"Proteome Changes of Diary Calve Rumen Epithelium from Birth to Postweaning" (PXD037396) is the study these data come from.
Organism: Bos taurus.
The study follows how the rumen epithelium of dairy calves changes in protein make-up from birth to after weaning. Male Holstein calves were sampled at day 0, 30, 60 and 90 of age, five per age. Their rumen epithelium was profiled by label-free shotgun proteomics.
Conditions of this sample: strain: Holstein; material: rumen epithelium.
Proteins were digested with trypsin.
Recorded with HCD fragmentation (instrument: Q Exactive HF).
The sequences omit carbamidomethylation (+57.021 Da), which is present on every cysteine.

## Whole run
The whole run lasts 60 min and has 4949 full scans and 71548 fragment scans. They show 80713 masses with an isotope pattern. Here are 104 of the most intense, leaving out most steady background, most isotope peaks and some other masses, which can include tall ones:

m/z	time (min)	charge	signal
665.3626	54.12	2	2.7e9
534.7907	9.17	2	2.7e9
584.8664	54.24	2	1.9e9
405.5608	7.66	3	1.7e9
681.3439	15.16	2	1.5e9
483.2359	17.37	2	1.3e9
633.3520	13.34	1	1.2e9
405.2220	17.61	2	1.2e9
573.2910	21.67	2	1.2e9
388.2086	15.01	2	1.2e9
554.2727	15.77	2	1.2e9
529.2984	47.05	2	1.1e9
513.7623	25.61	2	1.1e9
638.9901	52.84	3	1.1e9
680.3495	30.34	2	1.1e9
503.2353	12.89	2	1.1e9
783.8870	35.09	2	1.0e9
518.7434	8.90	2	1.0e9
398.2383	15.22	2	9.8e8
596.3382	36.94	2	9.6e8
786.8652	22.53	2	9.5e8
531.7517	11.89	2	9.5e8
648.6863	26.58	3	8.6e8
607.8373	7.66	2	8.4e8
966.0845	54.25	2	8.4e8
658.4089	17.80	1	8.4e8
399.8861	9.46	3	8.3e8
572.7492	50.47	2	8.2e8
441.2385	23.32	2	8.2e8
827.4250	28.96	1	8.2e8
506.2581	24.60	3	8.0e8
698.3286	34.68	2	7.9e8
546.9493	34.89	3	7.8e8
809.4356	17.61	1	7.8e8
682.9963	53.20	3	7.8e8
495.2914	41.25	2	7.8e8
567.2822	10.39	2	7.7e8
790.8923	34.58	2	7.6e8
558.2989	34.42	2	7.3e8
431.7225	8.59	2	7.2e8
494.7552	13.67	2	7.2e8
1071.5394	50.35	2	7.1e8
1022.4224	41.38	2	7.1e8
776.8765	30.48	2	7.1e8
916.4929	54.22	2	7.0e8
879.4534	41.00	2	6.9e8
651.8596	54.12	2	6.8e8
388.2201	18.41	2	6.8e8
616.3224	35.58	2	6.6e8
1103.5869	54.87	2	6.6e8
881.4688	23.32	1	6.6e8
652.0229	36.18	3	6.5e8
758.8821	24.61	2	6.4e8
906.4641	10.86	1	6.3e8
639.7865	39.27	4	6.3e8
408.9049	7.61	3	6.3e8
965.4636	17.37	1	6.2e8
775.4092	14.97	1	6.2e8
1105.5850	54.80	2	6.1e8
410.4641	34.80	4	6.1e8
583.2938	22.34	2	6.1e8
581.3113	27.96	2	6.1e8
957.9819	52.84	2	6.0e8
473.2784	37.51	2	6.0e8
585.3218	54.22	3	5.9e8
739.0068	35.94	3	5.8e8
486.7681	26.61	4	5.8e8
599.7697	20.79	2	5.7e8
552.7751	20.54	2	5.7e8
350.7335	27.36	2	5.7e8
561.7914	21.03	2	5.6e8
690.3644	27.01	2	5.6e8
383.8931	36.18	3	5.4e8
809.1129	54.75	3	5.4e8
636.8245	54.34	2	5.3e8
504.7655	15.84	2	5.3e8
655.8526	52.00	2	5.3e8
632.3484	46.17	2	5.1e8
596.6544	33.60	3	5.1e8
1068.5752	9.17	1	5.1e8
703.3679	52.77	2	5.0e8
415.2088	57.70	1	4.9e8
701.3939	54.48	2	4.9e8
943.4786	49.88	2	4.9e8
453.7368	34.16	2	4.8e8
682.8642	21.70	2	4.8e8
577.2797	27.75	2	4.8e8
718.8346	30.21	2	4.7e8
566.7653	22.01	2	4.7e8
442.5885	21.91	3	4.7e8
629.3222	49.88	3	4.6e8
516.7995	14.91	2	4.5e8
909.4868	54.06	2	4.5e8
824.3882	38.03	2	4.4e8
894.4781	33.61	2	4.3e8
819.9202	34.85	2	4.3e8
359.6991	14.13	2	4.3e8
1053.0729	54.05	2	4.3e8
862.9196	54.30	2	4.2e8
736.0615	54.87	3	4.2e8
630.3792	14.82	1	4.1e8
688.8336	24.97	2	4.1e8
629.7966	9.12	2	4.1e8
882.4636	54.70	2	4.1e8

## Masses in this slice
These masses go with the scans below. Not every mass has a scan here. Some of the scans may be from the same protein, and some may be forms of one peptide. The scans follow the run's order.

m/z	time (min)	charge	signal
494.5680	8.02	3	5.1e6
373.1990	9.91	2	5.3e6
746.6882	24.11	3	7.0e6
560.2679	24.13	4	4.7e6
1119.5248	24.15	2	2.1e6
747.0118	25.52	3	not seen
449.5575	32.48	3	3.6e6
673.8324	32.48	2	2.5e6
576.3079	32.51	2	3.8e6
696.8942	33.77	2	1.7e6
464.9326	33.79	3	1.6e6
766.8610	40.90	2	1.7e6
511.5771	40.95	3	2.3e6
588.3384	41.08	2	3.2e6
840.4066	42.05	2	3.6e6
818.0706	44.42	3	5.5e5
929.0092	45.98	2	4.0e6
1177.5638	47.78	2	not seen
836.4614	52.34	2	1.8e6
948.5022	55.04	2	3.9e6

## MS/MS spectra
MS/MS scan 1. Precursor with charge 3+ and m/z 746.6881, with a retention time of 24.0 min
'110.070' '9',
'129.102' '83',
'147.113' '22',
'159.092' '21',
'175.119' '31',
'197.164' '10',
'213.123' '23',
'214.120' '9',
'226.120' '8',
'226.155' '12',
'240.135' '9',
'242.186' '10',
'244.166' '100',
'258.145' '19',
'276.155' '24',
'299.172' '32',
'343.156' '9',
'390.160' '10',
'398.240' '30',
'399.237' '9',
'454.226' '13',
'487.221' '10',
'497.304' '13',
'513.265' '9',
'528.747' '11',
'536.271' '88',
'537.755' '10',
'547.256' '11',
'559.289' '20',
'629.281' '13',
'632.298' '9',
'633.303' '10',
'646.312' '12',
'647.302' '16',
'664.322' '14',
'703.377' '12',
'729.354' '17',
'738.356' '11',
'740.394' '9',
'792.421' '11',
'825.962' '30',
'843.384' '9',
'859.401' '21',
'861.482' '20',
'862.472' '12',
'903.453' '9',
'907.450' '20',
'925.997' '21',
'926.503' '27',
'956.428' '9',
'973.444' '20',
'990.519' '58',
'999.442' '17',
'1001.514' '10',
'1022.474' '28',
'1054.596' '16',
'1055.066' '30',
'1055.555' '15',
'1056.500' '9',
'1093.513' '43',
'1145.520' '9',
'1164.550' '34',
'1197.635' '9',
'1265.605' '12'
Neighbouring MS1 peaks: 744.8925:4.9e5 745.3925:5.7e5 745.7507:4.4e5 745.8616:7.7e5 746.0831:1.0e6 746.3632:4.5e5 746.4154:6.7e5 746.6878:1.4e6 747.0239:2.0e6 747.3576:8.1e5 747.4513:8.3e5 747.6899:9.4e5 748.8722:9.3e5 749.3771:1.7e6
Best candidate: KLGEMWNNTAADDKQPYEK
Est. probability: 0.99
Other contenders: nothing close
Protein: High mobility group protein B1 (HMGB1, P10103)
What each peak is:
  129.102 y_1-H2O
  147.113 y_1
  159.092 immonium W
  226.120 int. QP
  242.186 b_2
  258.145 y_2-H2O
  276.155 y_2
  454.226 y_7++
  528.747 b_9-H2O++
  536.271 y_4
  537.755 b_9++
  547.256 y_9++
  559.289 b_5
  633.303 y_11++
  646.312 y_5-H2O
  647.302 y_5-NH3
  664.322 y_5
  792.421 y_6
  843.384 b_15-NH3++
  859.401 b_7
  907.450 y_7
  956.428 b_8-NH3
  973.444 b_8
  1022.474 y_8
  1056.500 b_9-H2O
  1093.513 y_9
  1145.520 b_10
  1164.550 y_10
  1265.605 y_11

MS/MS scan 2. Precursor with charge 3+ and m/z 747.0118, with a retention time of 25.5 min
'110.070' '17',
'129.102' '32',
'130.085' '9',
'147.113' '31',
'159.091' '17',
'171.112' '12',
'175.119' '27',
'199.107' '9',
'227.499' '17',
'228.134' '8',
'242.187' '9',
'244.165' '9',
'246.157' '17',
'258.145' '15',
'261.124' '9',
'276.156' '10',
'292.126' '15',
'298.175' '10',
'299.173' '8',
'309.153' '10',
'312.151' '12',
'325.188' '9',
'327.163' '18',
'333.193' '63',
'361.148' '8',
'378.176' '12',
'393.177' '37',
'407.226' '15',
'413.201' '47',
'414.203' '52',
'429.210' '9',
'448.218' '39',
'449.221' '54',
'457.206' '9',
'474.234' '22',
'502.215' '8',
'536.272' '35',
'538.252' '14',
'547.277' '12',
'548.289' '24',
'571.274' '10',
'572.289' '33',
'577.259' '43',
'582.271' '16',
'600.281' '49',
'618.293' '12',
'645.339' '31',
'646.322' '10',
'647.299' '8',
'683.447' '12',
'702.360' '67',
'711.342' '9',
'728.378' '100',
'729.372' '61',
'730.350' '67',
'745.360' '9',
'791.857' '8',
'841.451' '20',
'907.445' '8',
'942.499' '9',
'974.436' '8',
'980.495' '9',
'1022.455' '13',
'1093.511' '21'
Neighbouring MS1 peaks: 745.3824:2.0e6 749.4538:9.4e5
Compared with scan 1, the neutral mass is about 0.97 Da heavier. The peaks in common include that scan's b_2, y_1, y_2, y_4, y_7 and y_9. Moved by the same mass, divided by the ion's charge: scan 1's b_8 to 974.436, b_9++ to 538.252.
Best candidate: KLGEMWNN(+0.98)TAADDKQPYEK
Est. probability: 0.55
Other contenders: KLGEMWN(+0.98)NTAADDKQPYEK (prob. 0.40)
Protein: High mobility group protein B1 (HMGB1, P10103)
What each peak is, taking the likeliest candidate:
  129.102 y_1-H2O
  130.085 y_1-NH3
  147.113 y_1
  159.091 immonium W
  242.187 b_2
  258.145 y_2-H2O
  276.156 y_2
  536.272 y_4
  538.252 b_9++
  600.281 b_11-H2O++
  646.322 y_5-H2O
  647.299 y_5-NH3
  745.360 b_6
  907.445 y_7
  974.436 b_8
  1093.511 y_9

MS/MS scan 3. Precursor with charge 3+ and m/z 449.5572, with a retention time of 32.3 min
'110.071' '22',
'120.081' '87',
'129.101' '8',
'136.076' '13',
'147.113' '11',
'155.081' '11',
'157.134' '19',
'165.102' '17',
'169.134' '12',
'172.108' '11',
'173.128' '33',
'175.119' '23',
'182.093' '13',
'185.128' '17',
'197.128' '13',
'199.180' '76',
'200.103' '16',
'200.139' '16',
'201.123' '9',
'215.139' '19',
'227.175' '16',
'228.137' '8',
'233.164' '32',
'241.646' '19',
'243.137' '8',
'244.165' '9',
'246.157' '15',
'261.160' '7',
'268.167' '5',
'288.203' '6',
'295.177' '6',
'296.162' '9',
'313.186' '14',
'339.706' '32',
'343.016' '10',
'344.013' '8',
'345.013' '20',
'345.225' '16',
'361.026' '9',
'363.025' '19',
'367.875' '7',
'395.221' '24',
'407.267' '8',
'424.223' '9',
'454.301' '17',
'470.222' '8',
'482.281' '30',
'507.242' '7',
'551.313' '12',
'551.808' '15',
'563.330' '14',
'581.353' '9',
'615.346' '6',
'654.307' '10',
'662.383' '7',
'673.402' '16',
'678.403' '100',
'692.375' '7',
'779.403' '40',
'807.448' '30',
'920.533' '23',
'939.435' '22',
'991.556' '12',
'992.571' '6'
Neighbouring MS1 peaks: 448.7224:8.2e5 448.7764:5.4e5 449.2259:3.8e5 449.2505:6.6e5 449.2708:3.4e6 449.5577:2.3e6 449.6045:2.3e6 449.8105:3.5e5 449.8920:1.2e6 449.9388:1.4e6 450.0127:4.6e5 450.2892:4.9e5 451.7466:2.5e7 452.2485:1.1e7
Best candidate: FLFCSEYRPK
Est. probability: 0.98
Other contenders: nothing close
Protein: High mobility group protein B1 (HMGB1, P10103)
What each peak is:
  120.081 immonium F
  129.101 y_1-H2O
  136.076 immonium Y
  147.113 y_1
  233.164 a_2
  244.165 y_2
  261.160 b_2
  470.222 y_7++
  563.330 y_4
  692.375 y_5
  779.403 y_6
  939.435 y_7

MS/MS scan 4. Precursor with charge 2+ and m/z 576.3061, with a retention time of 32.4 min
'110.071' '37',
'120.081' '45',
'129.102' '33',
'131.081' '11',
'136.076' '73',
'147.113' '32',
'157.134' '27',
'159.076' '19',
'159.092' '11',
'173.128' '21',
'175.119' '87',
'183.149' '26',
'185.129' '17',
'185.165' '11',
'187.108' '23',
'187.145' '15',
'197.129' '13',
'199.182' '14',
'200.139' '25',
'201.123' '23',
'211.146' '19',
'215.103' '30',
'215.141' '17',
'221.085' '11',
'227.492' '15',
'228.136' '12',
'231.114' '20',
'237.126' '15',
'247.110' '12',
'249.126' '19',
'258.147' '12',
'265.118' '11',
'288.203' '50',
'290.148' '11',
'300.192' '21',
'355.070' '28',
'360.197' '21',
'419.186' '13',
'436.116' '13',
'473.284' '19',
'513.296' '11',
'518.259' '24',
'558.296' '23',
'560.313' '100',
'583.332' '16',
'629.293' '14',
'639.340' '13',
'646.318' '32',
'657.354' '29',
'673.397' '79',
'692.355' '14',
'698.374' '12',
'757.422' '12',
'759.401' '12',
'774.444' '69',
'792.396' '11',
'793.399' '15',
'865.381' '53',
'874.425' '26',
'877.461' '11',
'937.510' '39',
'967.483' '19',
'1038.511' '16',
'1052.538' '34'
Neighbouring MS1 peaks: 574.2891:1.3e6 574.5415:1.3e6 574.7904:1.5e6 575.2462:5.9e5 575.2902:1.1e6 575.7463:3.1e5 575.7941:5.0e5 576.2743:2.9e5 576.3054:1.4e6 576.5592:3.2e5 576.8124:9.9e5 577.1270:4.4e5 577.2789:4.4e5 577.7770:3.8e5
Best candidate: VDYTLSIANR
Est. probability: 0.99
Other contenders: nothing close
Protein: Serpin family B member 12 (SERPINB12, E1BDF5)
What each peak is:
  136.076 immonium Y
  175.119 y_1
  187.108 a_2
  215.103 b_2
  360.197 y_3
  473.284 y_4
  518.259 y_9-NH3++
  560.313 y_5
  673.397 y_6
  757.422 y_7-NH3
  774.444 y_7
  937.510 y_8
  1052.538 y_9

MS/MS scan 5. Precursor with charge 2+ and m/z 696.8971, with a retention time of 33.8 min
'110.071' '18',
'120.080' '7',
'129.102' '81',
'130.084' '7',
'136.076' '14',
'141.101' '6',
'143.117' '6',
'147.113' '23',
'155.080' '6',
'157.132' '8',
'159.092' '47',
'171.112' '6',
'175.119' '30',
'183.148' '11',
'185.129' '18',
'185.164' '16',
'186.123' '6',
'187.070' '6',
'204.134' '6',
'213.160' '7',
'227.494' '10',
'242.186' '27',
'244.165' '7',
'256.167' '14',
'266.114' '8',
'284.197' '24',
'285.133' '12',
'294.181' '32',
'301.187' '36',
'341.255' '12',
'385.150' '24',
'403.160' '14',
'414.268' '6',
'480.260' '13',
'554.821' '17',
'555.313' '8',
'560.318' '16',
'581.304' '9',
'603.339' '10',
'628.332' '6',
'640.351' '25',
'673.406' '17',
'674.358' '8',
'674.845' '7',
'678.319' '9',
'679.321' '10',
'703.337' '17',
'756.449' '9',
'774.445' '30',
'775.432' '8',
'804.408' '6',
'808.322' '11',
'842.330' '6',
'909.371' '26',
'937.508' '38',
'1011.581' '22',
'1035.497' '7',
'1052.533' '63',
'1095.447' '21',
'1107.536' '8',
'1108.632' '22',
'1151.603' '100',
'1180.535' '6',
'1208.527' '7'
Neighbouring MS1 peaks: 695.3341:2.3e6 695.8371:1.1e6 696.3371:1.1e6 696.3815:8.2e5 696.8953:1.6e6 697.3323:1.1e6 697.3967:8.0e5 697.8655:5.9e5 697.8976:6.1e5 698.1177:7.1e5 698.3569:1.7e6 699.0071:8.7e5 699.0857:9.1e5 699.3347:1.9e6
Relative to scan 4, this peptide measures about 241.18 Da heavier. Shared peaks include that scan's y_1, y_5, y_6, y_7, y_8 and y_9.
Best candidate: IKVDYTLSIANR
Est. probability: 0.99
Other contenders: nothing close
Protein: Serpin family B member 12 (SERPINB12, E1BDF5)
What each peak is:
  136.076 immonium Y
  175.119 y_1
  242.186 b_2
  341.255 b_3
  560.318 y_5
  640.351 y_11++
  673.406 y_6
  774.445 y_7
  937.508 y_8
  1035.497 y_9-NH3
  1052.533 y_9
  1151.603 y_10
Further peaks fit a co-eluting peptide: IAIWTTECENR [z=2] - b_2 185.129, y_6 808.322, y_7 909.371, y_8 1095.447, y_9 1208.527

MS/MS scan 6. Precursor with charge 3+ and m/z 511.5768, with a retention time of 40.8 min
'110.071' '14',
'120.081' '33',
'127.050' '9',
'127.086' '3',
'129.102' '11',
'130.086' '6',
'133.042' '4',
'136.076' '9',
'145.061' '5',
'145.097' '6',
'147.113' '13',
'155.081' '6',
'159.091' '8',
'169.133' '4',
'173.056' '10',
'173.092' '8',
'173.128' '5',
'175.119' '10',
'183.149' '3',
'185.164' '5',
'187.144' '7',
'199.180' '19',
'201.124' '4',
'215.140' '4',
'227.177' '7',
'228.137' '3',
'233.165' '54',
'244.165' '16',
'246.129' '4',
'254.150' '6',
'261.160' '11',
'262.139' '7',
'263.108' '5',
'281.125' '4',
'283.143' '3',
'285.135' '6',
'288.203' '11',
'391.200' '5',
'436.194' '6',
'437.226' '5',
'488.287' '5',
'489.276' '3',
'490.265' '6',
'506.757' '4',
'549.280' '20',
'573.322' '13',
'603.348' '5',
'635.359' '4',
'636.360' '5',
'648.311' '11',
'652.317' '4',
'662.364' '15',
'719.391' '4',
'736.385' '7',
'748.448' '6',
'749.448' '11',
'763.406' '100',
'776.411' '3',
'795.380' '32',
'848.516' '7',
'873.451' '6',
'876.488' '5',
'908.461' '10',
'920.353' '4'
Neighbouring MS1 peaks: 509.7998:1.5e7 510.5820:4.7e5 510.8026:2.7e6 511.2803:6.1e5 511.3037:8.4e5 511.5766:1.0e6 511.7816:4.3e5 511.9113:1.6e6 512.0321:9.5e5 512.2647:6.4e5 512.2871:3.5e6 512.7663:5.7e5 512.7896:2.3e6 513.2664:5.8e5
Best candidate: GDGPWFHYPTIDK
Est. probability: 0.99
Other contenders: nothing close
Protein: NADH dehydrogenase [ubiquinone] 1 beta subcomplex subunit 5, mitochondrial (NDUFB5, Q02380)
What each peak is:
  110.071 immonium H
  120.081 immonium F
  129.102 y_1-H2O
  130.086 y_1-NH3
  136.076 immonium Y
  145.061 a_2
  147.113 y_1
  159.091 immonium W
  173.056 b_2
  262.139 y_2
  437.226 y_7++
  573.322 y_5
  652.317 y_10++
  736.385 y_6
  873.451 y_7

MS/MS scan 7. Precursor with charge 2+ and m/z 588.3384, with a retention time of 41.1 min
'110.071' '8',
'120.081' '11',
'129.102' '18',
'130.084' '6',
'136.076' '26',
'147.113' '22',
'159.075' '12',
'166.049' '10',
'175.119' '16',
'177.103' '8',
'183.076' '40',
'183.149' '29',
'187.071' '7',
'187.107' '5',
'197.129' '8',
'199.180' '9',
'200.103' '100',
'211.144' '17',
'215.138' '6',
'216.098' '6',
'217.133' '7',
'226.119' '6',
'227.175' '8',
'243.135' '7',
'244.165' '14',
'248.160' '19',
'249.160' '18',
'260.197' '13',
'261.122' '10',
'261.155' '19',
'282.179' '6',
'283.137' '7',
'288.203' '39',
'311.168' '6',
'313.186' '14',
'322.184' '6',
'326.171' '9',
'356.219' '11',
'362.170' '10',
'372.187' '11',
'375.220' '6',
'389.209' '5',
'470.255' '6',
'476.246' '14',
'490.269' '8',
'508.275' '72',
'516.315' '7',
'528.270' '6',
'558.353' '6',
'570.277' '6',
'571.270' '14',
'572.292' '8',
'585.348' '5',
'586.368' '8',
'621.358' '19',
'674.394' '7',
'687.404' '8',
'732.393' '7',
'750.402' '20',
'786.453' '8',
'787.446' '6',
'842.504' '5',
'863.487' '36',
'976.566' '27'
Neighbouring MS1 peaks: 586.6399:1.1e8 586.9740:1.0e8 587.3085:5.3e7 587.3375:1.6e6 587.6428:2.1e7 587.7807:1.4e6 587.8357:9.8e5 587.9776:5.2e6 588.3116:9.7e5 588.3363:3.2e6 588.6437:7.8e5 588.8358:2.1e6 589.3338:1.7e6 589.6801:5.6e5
Best candidate: AQILELPYTK
Est. probability: 0.99
Other contenders: nothing close
Protein: Serpin family B member 12 (SERPINB12, E1BDF5)
What each peak is:
  129.102 y_1-H2O
  130.084 y_1-NH3
  136.076 immonium Y
  147.113 y_1
  183.076 b_2-NH3
  183.149 int. LP-CO
  199.180 int. IL-CO
  200.103 b_2
  211.144 int. LP
  215.138 int. LE-CO
  227.175 int. IL
  243.135 int. LE
  248.160 y_2
  261.122 int. PY
  313.186 b_3
  356.219 int. ILE
  362.170 int. PYT
  490.269 y_4-H2O
  508.275 y_4
  621.358 y_5
  732.393 y_6-H2O
  750.402 y_6
  863.487 y_7
  976.566 y_8

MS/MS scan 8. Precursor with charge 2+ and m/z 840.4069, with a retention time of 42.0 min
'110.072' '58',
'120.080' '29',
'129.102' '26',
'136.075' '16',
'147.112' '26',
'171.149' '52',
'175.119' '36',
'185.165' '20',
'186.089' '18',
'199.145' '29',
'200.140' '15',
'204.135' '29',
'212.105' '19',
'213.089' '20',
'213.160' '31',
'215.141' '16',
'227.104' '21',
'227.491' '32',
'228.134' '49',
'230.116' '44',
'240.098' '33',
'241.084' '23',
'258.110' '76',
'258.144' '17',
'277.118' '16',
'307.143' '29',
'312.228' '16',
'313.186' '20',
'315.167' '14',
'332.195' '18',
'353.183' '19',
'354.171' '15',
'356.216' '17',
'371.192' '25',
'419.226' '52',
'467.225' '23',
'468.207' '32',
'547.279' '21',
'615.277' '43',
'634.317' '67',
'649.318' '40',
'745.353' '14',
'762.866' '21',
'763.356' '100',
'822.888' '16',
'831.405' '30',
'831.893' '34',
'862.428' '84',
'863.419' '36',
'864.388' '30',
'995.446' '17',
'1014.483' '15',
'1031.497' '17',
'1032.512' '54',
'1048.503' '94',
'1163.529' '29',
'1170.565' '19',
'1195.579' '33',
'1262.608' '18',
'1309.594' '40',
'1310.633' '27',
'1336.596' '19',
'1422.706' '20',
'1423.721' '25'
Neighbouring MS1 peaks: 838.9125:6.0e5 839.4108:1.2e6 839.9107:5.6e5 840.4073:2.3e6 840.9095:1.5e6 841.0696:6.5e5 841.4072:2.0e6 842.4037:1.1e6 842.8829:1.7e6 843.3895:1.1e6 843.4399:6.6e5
Best candidate: QEINFWVESQSQGK
Est. probability: 0.99
Other contenders: nothing close
Protein: Serpin family B member 12 (SERPINB12, E1BDF5)
What each peak is:
  120.080 immonium F
  129.102 y_1-H2O
  147.112 y_1
  186.089 int. QG
  200.140 int. IN-CO
  204.135 y_2
  228.134 int. IN
  230.116 a_2
  240.098 b_2-H2O
  241.084 b_2-NH3
  258.110 b_2
  315.167 y_3-NH3
  332.195 y_3
  353.183 b_3-H2O
  354.171 b_3-NH3
  371.192 b_3
  419.226 y_4
  467.225 b_4-H2O
  468.207 b_4-NH3
  547.279 y_5
  615.277 b_5-NH3
  634.317 y_6
  745.353 y_7-H2O
  763.356 y_7
  831.405 precursor-H2O++
  831.893 precursor-NH3++
  862.428 y_8
  1031.497 y_9-NH3
  1048.503 y_9
  1195.579 y_10
  1309.594 y_11
  1422.706 y_12
  1423.721 y_12 M+1

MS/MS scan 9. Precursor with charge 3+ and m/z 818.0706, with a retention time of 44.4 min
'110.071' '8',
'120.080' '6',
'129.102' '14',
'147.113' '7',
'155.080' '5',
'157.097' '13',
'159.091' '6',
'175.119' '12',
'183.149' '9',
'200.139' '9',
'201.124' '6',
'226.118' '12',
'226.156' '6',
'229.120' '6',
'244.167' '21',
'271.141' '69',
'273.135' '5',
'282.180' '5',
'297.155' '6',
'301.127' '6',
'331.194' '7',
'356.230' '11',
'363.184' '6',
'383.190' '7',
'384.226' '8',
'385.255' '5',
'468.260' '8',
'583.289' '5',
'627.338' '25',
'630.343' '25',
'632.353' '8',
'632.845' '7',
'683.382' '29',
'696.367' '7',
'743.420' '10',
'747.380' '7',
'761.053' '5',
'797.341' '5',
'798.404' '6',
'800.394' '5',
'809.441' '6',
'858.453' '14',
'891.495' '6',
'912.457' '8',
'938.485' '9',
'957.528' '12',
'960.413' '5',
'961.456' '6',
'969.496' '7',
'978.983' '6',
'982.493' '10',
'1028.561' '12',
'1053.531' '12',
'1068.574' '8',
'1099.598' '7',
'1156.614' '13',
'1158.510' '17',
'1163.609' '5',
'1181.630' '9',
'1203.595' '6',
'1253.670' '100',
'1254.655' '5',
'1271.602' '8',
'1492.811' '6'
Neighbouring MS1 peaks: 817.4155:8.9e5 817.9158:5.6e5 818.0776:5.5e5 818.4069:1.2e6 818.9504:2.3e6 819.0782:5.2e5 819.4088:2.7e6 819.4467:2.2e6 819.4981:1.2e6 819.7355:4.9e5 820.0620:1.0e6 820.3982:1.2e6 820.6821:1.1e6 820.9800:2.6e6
Compared with scan 6, the neutral mass is about 919.48 Da heavier. The peaks in common include scan 6's y_1. Moved by the same mass: that scan's y_2 to 1181.630 (y_10 here), y_5 to 1492.811 (y_13 here).
Best candidate: GDGPWFHYPTIDKELIDHSPK
Est. probability: 0.95
Other contenders: nothing close
Protein: NADH dehydrogenase [ubiquinone] 1 beta subcomplex subunit 5, mitochondrial (NDUFB5, Q02380)
What each peak is:
  110.071 immonium H
  120.080 immonium F
  129.102 y_1-H2O
  147.113 y_1
  157.097 y_3-H2O++
  159.091 immonium W
  226.118 y_4-NH3++
  226.156 y_2-H2O
  244.167 y_2
  331.194 y_3
  468.260 y_4
  583.289 y_5
  696.367 y_6
  797.341 b_7
  809.441 y_7
  938.485 y_8
  960.413 b_8
  1158.510 b_10
  1163.609 y_10-H2O
  1181.630 y_10
  1271.602 b_11
  1492.811 y_13

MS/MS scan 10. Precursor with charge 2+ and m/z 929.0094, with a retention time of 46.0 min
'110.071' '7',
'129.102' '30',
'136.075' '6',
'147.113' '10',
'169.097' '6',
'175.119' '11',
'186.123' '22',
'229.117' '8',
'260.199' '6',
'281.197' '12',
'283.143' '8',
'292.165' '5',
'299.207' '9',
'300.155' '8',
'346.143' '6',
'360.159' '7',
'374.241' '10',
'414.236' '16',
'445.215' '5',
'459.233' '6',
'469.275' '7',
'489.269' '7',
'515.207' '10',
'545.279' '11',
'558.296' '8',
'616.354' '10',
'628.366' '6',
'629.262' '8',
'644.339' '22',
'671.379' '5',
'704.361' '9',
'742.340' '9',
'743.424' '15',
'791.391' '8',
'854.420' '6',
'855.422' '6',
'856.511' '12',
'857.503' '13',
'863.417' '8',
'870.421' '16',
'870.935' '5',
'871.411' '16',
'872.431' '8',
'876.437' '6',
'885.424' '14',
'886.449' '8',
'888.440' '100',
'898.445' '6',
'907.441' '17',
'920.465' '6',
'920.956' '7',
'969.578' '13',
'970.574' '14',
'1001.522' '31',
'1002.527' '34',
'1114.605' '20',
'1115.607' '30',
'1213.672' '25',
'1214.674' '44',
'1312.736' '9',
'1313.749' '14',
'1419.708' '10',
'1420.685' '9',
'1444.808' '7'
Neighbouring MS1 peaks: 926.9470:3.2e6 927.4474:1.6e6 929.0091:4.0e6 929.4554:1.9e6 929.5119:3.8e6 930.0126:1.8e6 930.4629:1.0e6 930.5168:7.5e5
Best candidate: GKLDMVVLLPSGSADNLK
Est. probability: 0.99
Other contenders: nothing close
Protein: Serpin family B member 12 (SERPINB12, E1BDF5)
What each peak is:
  129.102 y_1-H2O
  147.113 y_1
  169.097 b_2-NH3
  186.123 b_2
  229.117 int. LD
  260.199 y_2
  281.197 b_3-H2O
  299.207 b_3
  346.143 int. DMV
  360.159 int. LDM
  374.241 y_3
  414.236 b_4
  445.215 int. DMVV
  489.269 y_4
  515.207 int. PSGSAD
  545.279 b_5
  616.354 a_6
  644.339 b_6
  704.361 y_7
  743.424 b_7
  791.391 y_8
  856.511 b_8
  870.421 y_9-H2O
  871.411 y_9-NH3
  888.440 y_9
  969.578 b_9
  970.574 b_9 M+1
  1001.522 y_10
  1002.527 y_10 M+1
  1114.605 y_11
  1213.672 y_12
  1312.736 y_13
  1313.749 y_13 M+1

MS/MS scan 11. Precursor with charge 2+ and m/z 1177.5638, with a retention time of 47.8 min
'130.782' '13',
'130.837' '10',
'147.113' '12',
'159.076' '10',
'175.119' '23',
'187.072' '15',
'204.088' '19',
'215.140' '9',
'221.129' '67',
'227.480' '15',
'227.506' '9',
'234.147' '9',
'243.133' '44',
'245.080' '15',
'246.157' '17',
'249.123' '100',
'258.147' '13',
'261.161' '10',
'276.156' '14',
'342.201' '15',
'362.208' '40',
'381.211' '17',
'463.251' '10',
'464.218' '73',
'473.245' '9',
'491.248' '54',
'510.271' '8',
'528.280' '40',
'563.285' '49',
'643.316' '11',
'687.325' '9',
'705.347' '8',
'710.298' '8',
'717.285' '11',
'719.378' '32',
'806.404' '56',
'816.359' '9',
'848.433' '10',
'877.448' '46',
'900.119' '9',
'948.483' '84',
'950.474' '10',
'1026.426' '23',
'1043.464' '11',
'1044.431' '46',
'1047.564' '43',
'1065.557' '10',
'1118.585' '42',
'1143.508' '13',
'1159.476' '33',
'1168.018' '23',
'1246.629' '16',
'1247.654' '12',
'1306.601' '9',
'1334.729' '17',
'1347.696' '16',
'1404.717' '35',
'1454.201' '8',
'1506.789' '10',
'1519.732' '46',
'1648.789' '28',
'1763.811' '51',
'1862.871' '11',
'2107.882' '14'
Best candidate: TFLEVDEN(+0.98)GTQAVAASGVVGMEK via the M+1 peak
Est. probability: 0.90
Other contenders: nothing close
Protein: Serpin family B member 12 (SERPINB12, E1BDF5)
What each peak is:
  147.113 y_1
  159.076 int. GT
  215.140 int. LE-CO
  221.129 a_2
  243.133 int. LE
  249.123 b_2
  258.147 y_2-H2O
  261.161 int. FL
  276.156 y_2
  342.201 int. LEV
  362.208 b_3
  464.218 y_4
  473.245 b_4-H2O
  491.248 b_4
  563.285 y_5
  705.347 b_6
  719.378 y_7
  806.404 y_8
  877.448 y_9
  948.483 y_10
  1047.564 y_11
  1118.585 y_12
  1347.696 y_14
  1404.717 y_15
  1519.732 y_16
  1648.789 y_17
  1763.811 y_18
  1862.871 y_19

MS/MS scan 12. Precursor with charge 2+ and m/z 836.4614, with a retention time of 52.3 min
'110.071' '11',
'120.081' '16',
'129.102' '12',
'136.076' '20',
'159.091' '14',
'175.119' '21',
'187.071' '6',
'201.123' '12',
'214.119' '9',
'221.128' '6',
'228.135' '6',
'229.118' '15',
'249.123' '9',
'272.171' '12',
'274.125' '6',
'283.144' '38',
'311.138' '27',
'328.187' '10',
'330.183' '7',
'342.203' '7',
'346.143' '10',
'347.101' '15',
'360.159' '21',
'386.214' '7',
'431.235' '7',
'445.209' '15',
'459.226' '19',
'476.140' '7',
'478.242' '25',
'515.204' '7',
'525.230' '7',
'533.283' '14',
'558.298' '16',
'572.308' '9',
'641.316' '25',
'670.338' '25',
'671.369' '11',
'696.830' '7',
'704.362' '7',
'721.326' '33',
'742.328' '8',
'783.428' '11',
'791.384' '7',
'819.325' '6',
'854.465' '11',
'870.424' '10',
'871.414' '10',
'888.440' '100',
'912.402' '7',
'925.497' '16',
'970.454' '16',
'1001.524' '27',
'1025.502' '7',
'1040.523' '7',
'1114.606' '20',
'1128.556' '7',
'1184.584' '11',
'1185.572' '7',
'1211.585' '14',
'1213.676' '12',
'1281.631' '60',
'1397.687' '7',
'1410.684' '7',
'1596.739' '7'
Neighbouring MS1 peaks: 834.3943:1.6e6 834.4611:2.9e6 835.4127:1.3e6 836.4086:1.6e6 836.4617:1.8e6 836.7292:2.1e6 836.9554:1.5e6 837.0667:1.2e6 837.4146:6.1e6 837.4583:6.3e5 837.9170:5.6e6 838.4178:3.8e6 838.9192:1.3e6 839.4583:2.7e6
Relative to scan 10, this peptide measures about 185.10 Da lighter. The peaks in common include that scan's y_7, y_8, y_9, y_10, y_11 and y_12.
Best candidate: LDMVVLLPSGSADNLK
Est. probability: 0.90
Other contenders: nothing close
Protein: Serpin family B member 12 (SERPINB12, E1BDF5)
What each peak is:
  129.102 y_1-H2O
  201.123 a_2
  229.118 b_2
  330.183 int. MVV
  346.143 int. DMV
  360.159 b_3
  431.235 a_4
  445.209 int. DMVV
  459.226 b_4
  558.298 b_5
  704.362 y_7
  791.384 y_8
  870.424 y_9-H2O
  871.414 y_9-NH3
  888.440 y_9
  1001.524 y_10
  1114.606 y_11
  1213.676 y_12

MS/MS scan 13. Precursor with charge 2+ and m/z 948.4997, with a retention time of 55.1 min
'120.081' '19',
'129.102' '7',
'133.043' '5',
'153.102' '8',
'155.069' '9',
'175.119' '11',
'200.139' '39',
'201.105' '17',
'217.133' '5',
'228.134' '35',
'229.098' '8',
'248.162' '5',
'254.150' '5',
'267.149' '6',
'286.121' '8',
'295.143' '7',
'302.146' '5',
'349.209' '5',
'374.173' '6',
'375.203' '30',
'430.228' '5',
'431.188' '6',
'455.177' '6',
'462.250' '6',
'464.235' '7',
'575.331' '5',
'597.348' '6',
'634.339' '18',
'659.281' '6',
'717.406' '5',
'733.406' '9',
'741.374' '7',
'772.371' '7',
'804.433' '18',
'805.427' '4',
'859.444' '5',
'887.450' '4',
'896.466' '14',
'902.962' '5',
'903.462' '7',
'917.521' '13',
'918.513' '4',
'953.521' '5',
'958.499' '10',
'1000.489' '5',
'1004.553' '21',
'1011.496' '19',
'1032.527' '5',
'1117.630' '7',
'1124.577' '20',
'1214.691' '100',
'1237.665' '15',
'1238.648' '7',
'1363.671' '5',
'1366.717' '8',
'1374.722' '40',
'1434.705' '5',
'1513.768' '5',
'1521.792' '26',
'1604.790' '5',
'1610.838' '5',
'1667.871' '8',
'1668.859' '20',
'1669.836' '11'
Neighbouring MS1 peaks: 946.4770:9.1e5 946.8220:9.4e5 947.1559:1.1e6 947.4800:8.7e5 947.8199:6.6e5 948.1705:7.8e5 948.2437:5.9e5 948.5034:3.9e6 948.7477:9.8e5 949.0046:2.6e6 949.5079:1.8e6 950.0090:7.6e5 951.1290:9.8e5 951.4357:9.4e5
Best candidate: NIFFCPLSLSAALGMVR
Est. probability: 0.99
Other contenders: nothing close
Protein: Serpin family B member 12 (SERPINB12, E1BDF5)
What each peak is:
  120.081 immonium F
  133.043 immonium C(cam)
  175.119 y_1
  200.139 a_2
  228.134 b_2
  267.149 int. FF-CO
  295.143 int. FF
  375.203 b_3
  455.177 int. FFC
  462.250 y_4
  575.331 y_5
  717.406 y_7
  804.433 y_8
  917.521 y_9
  1004.553 y_10
  1117.630 y_11
  1214.691 y_12
  1374.722 y_13
  1521.792 y_14
  1604.790 b_15-H2O
  1668.859 y_15

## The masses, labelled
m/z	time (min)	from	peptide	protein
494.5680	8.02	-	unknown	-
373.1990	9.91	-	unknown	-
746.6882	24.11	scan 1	KLGEMWNNTAADDKQPYEK	HMGB1
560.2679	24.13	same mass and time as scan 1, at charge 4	KLGEMWNNTAADDKQPYEK	HMGB1
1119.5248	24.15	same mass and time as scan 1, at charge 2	KLGEMWNNTAADDKQPYEK	HMGB1
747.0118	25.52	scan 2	KLGEMWNN(+0.98)TAADDKQPYEK (site uncertain)	HMGB1
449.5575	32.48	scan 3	FLFCSEYRPK	HMGB1
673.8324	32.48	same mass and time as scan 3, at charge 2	FLFCSEYRPK	HMGB1
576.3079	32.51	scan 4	VDYTLSIANR	SERPINB12
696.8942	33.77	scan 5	IKVDYTLSIANR	SERPINB12
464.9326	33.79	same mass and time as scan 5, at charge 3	IKVDYTLSIANR	SERPINB12
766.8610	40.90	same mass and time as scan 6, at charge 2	GDGPWFHYPTIDK	NDUFB5
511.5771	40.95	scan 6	GDGPWFHYPTIDK	NDUFB5
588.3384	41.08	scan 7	AQILELPYTK	SERPINB12
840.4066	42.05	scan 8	QEINFWVESQSQGK	SERPINB12
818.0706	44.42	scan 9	GDGPWFHYPTIDKELIDHSPK	NDUFB5
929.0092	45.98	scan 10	GKLDMVVLLPSGSADNLK	SERPINB12
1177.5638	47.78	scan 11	TFLEVDEN(+0.98)GTQAVAASGVVGMEK via the M+1 peak	SERPINB12
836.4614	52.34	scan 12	LDMVVLLPSGSADNLK	SERPINB12
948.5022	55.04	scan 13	NIFFCPLSLSAALGMVR	SERPINB12

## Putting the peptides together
- Scans 1, 2 and 3: 2 peptides of High mobility group protein B1 (HMGB1, P10103). These scans cover residues 103-112 and 128-146 of its 215 residues.
- Scans 4, 5, 7, 8, 10, 11, 12 and 13: 8 peptides of Serpin family B member 12 (SERPINB12, E1BDF5). These scans cover residues 27-43, 126-137, 176-189, 260-287 and 368-390 of its 425 residues.
- Scans 6 and 9: 2 peptides of NADH dehydrogenase [ubiquinone] 1 beta subcomplex subunit 5, mitochondrial (NDUFB5, Q02380). These scans cover residues 164-184 of its 189 residues.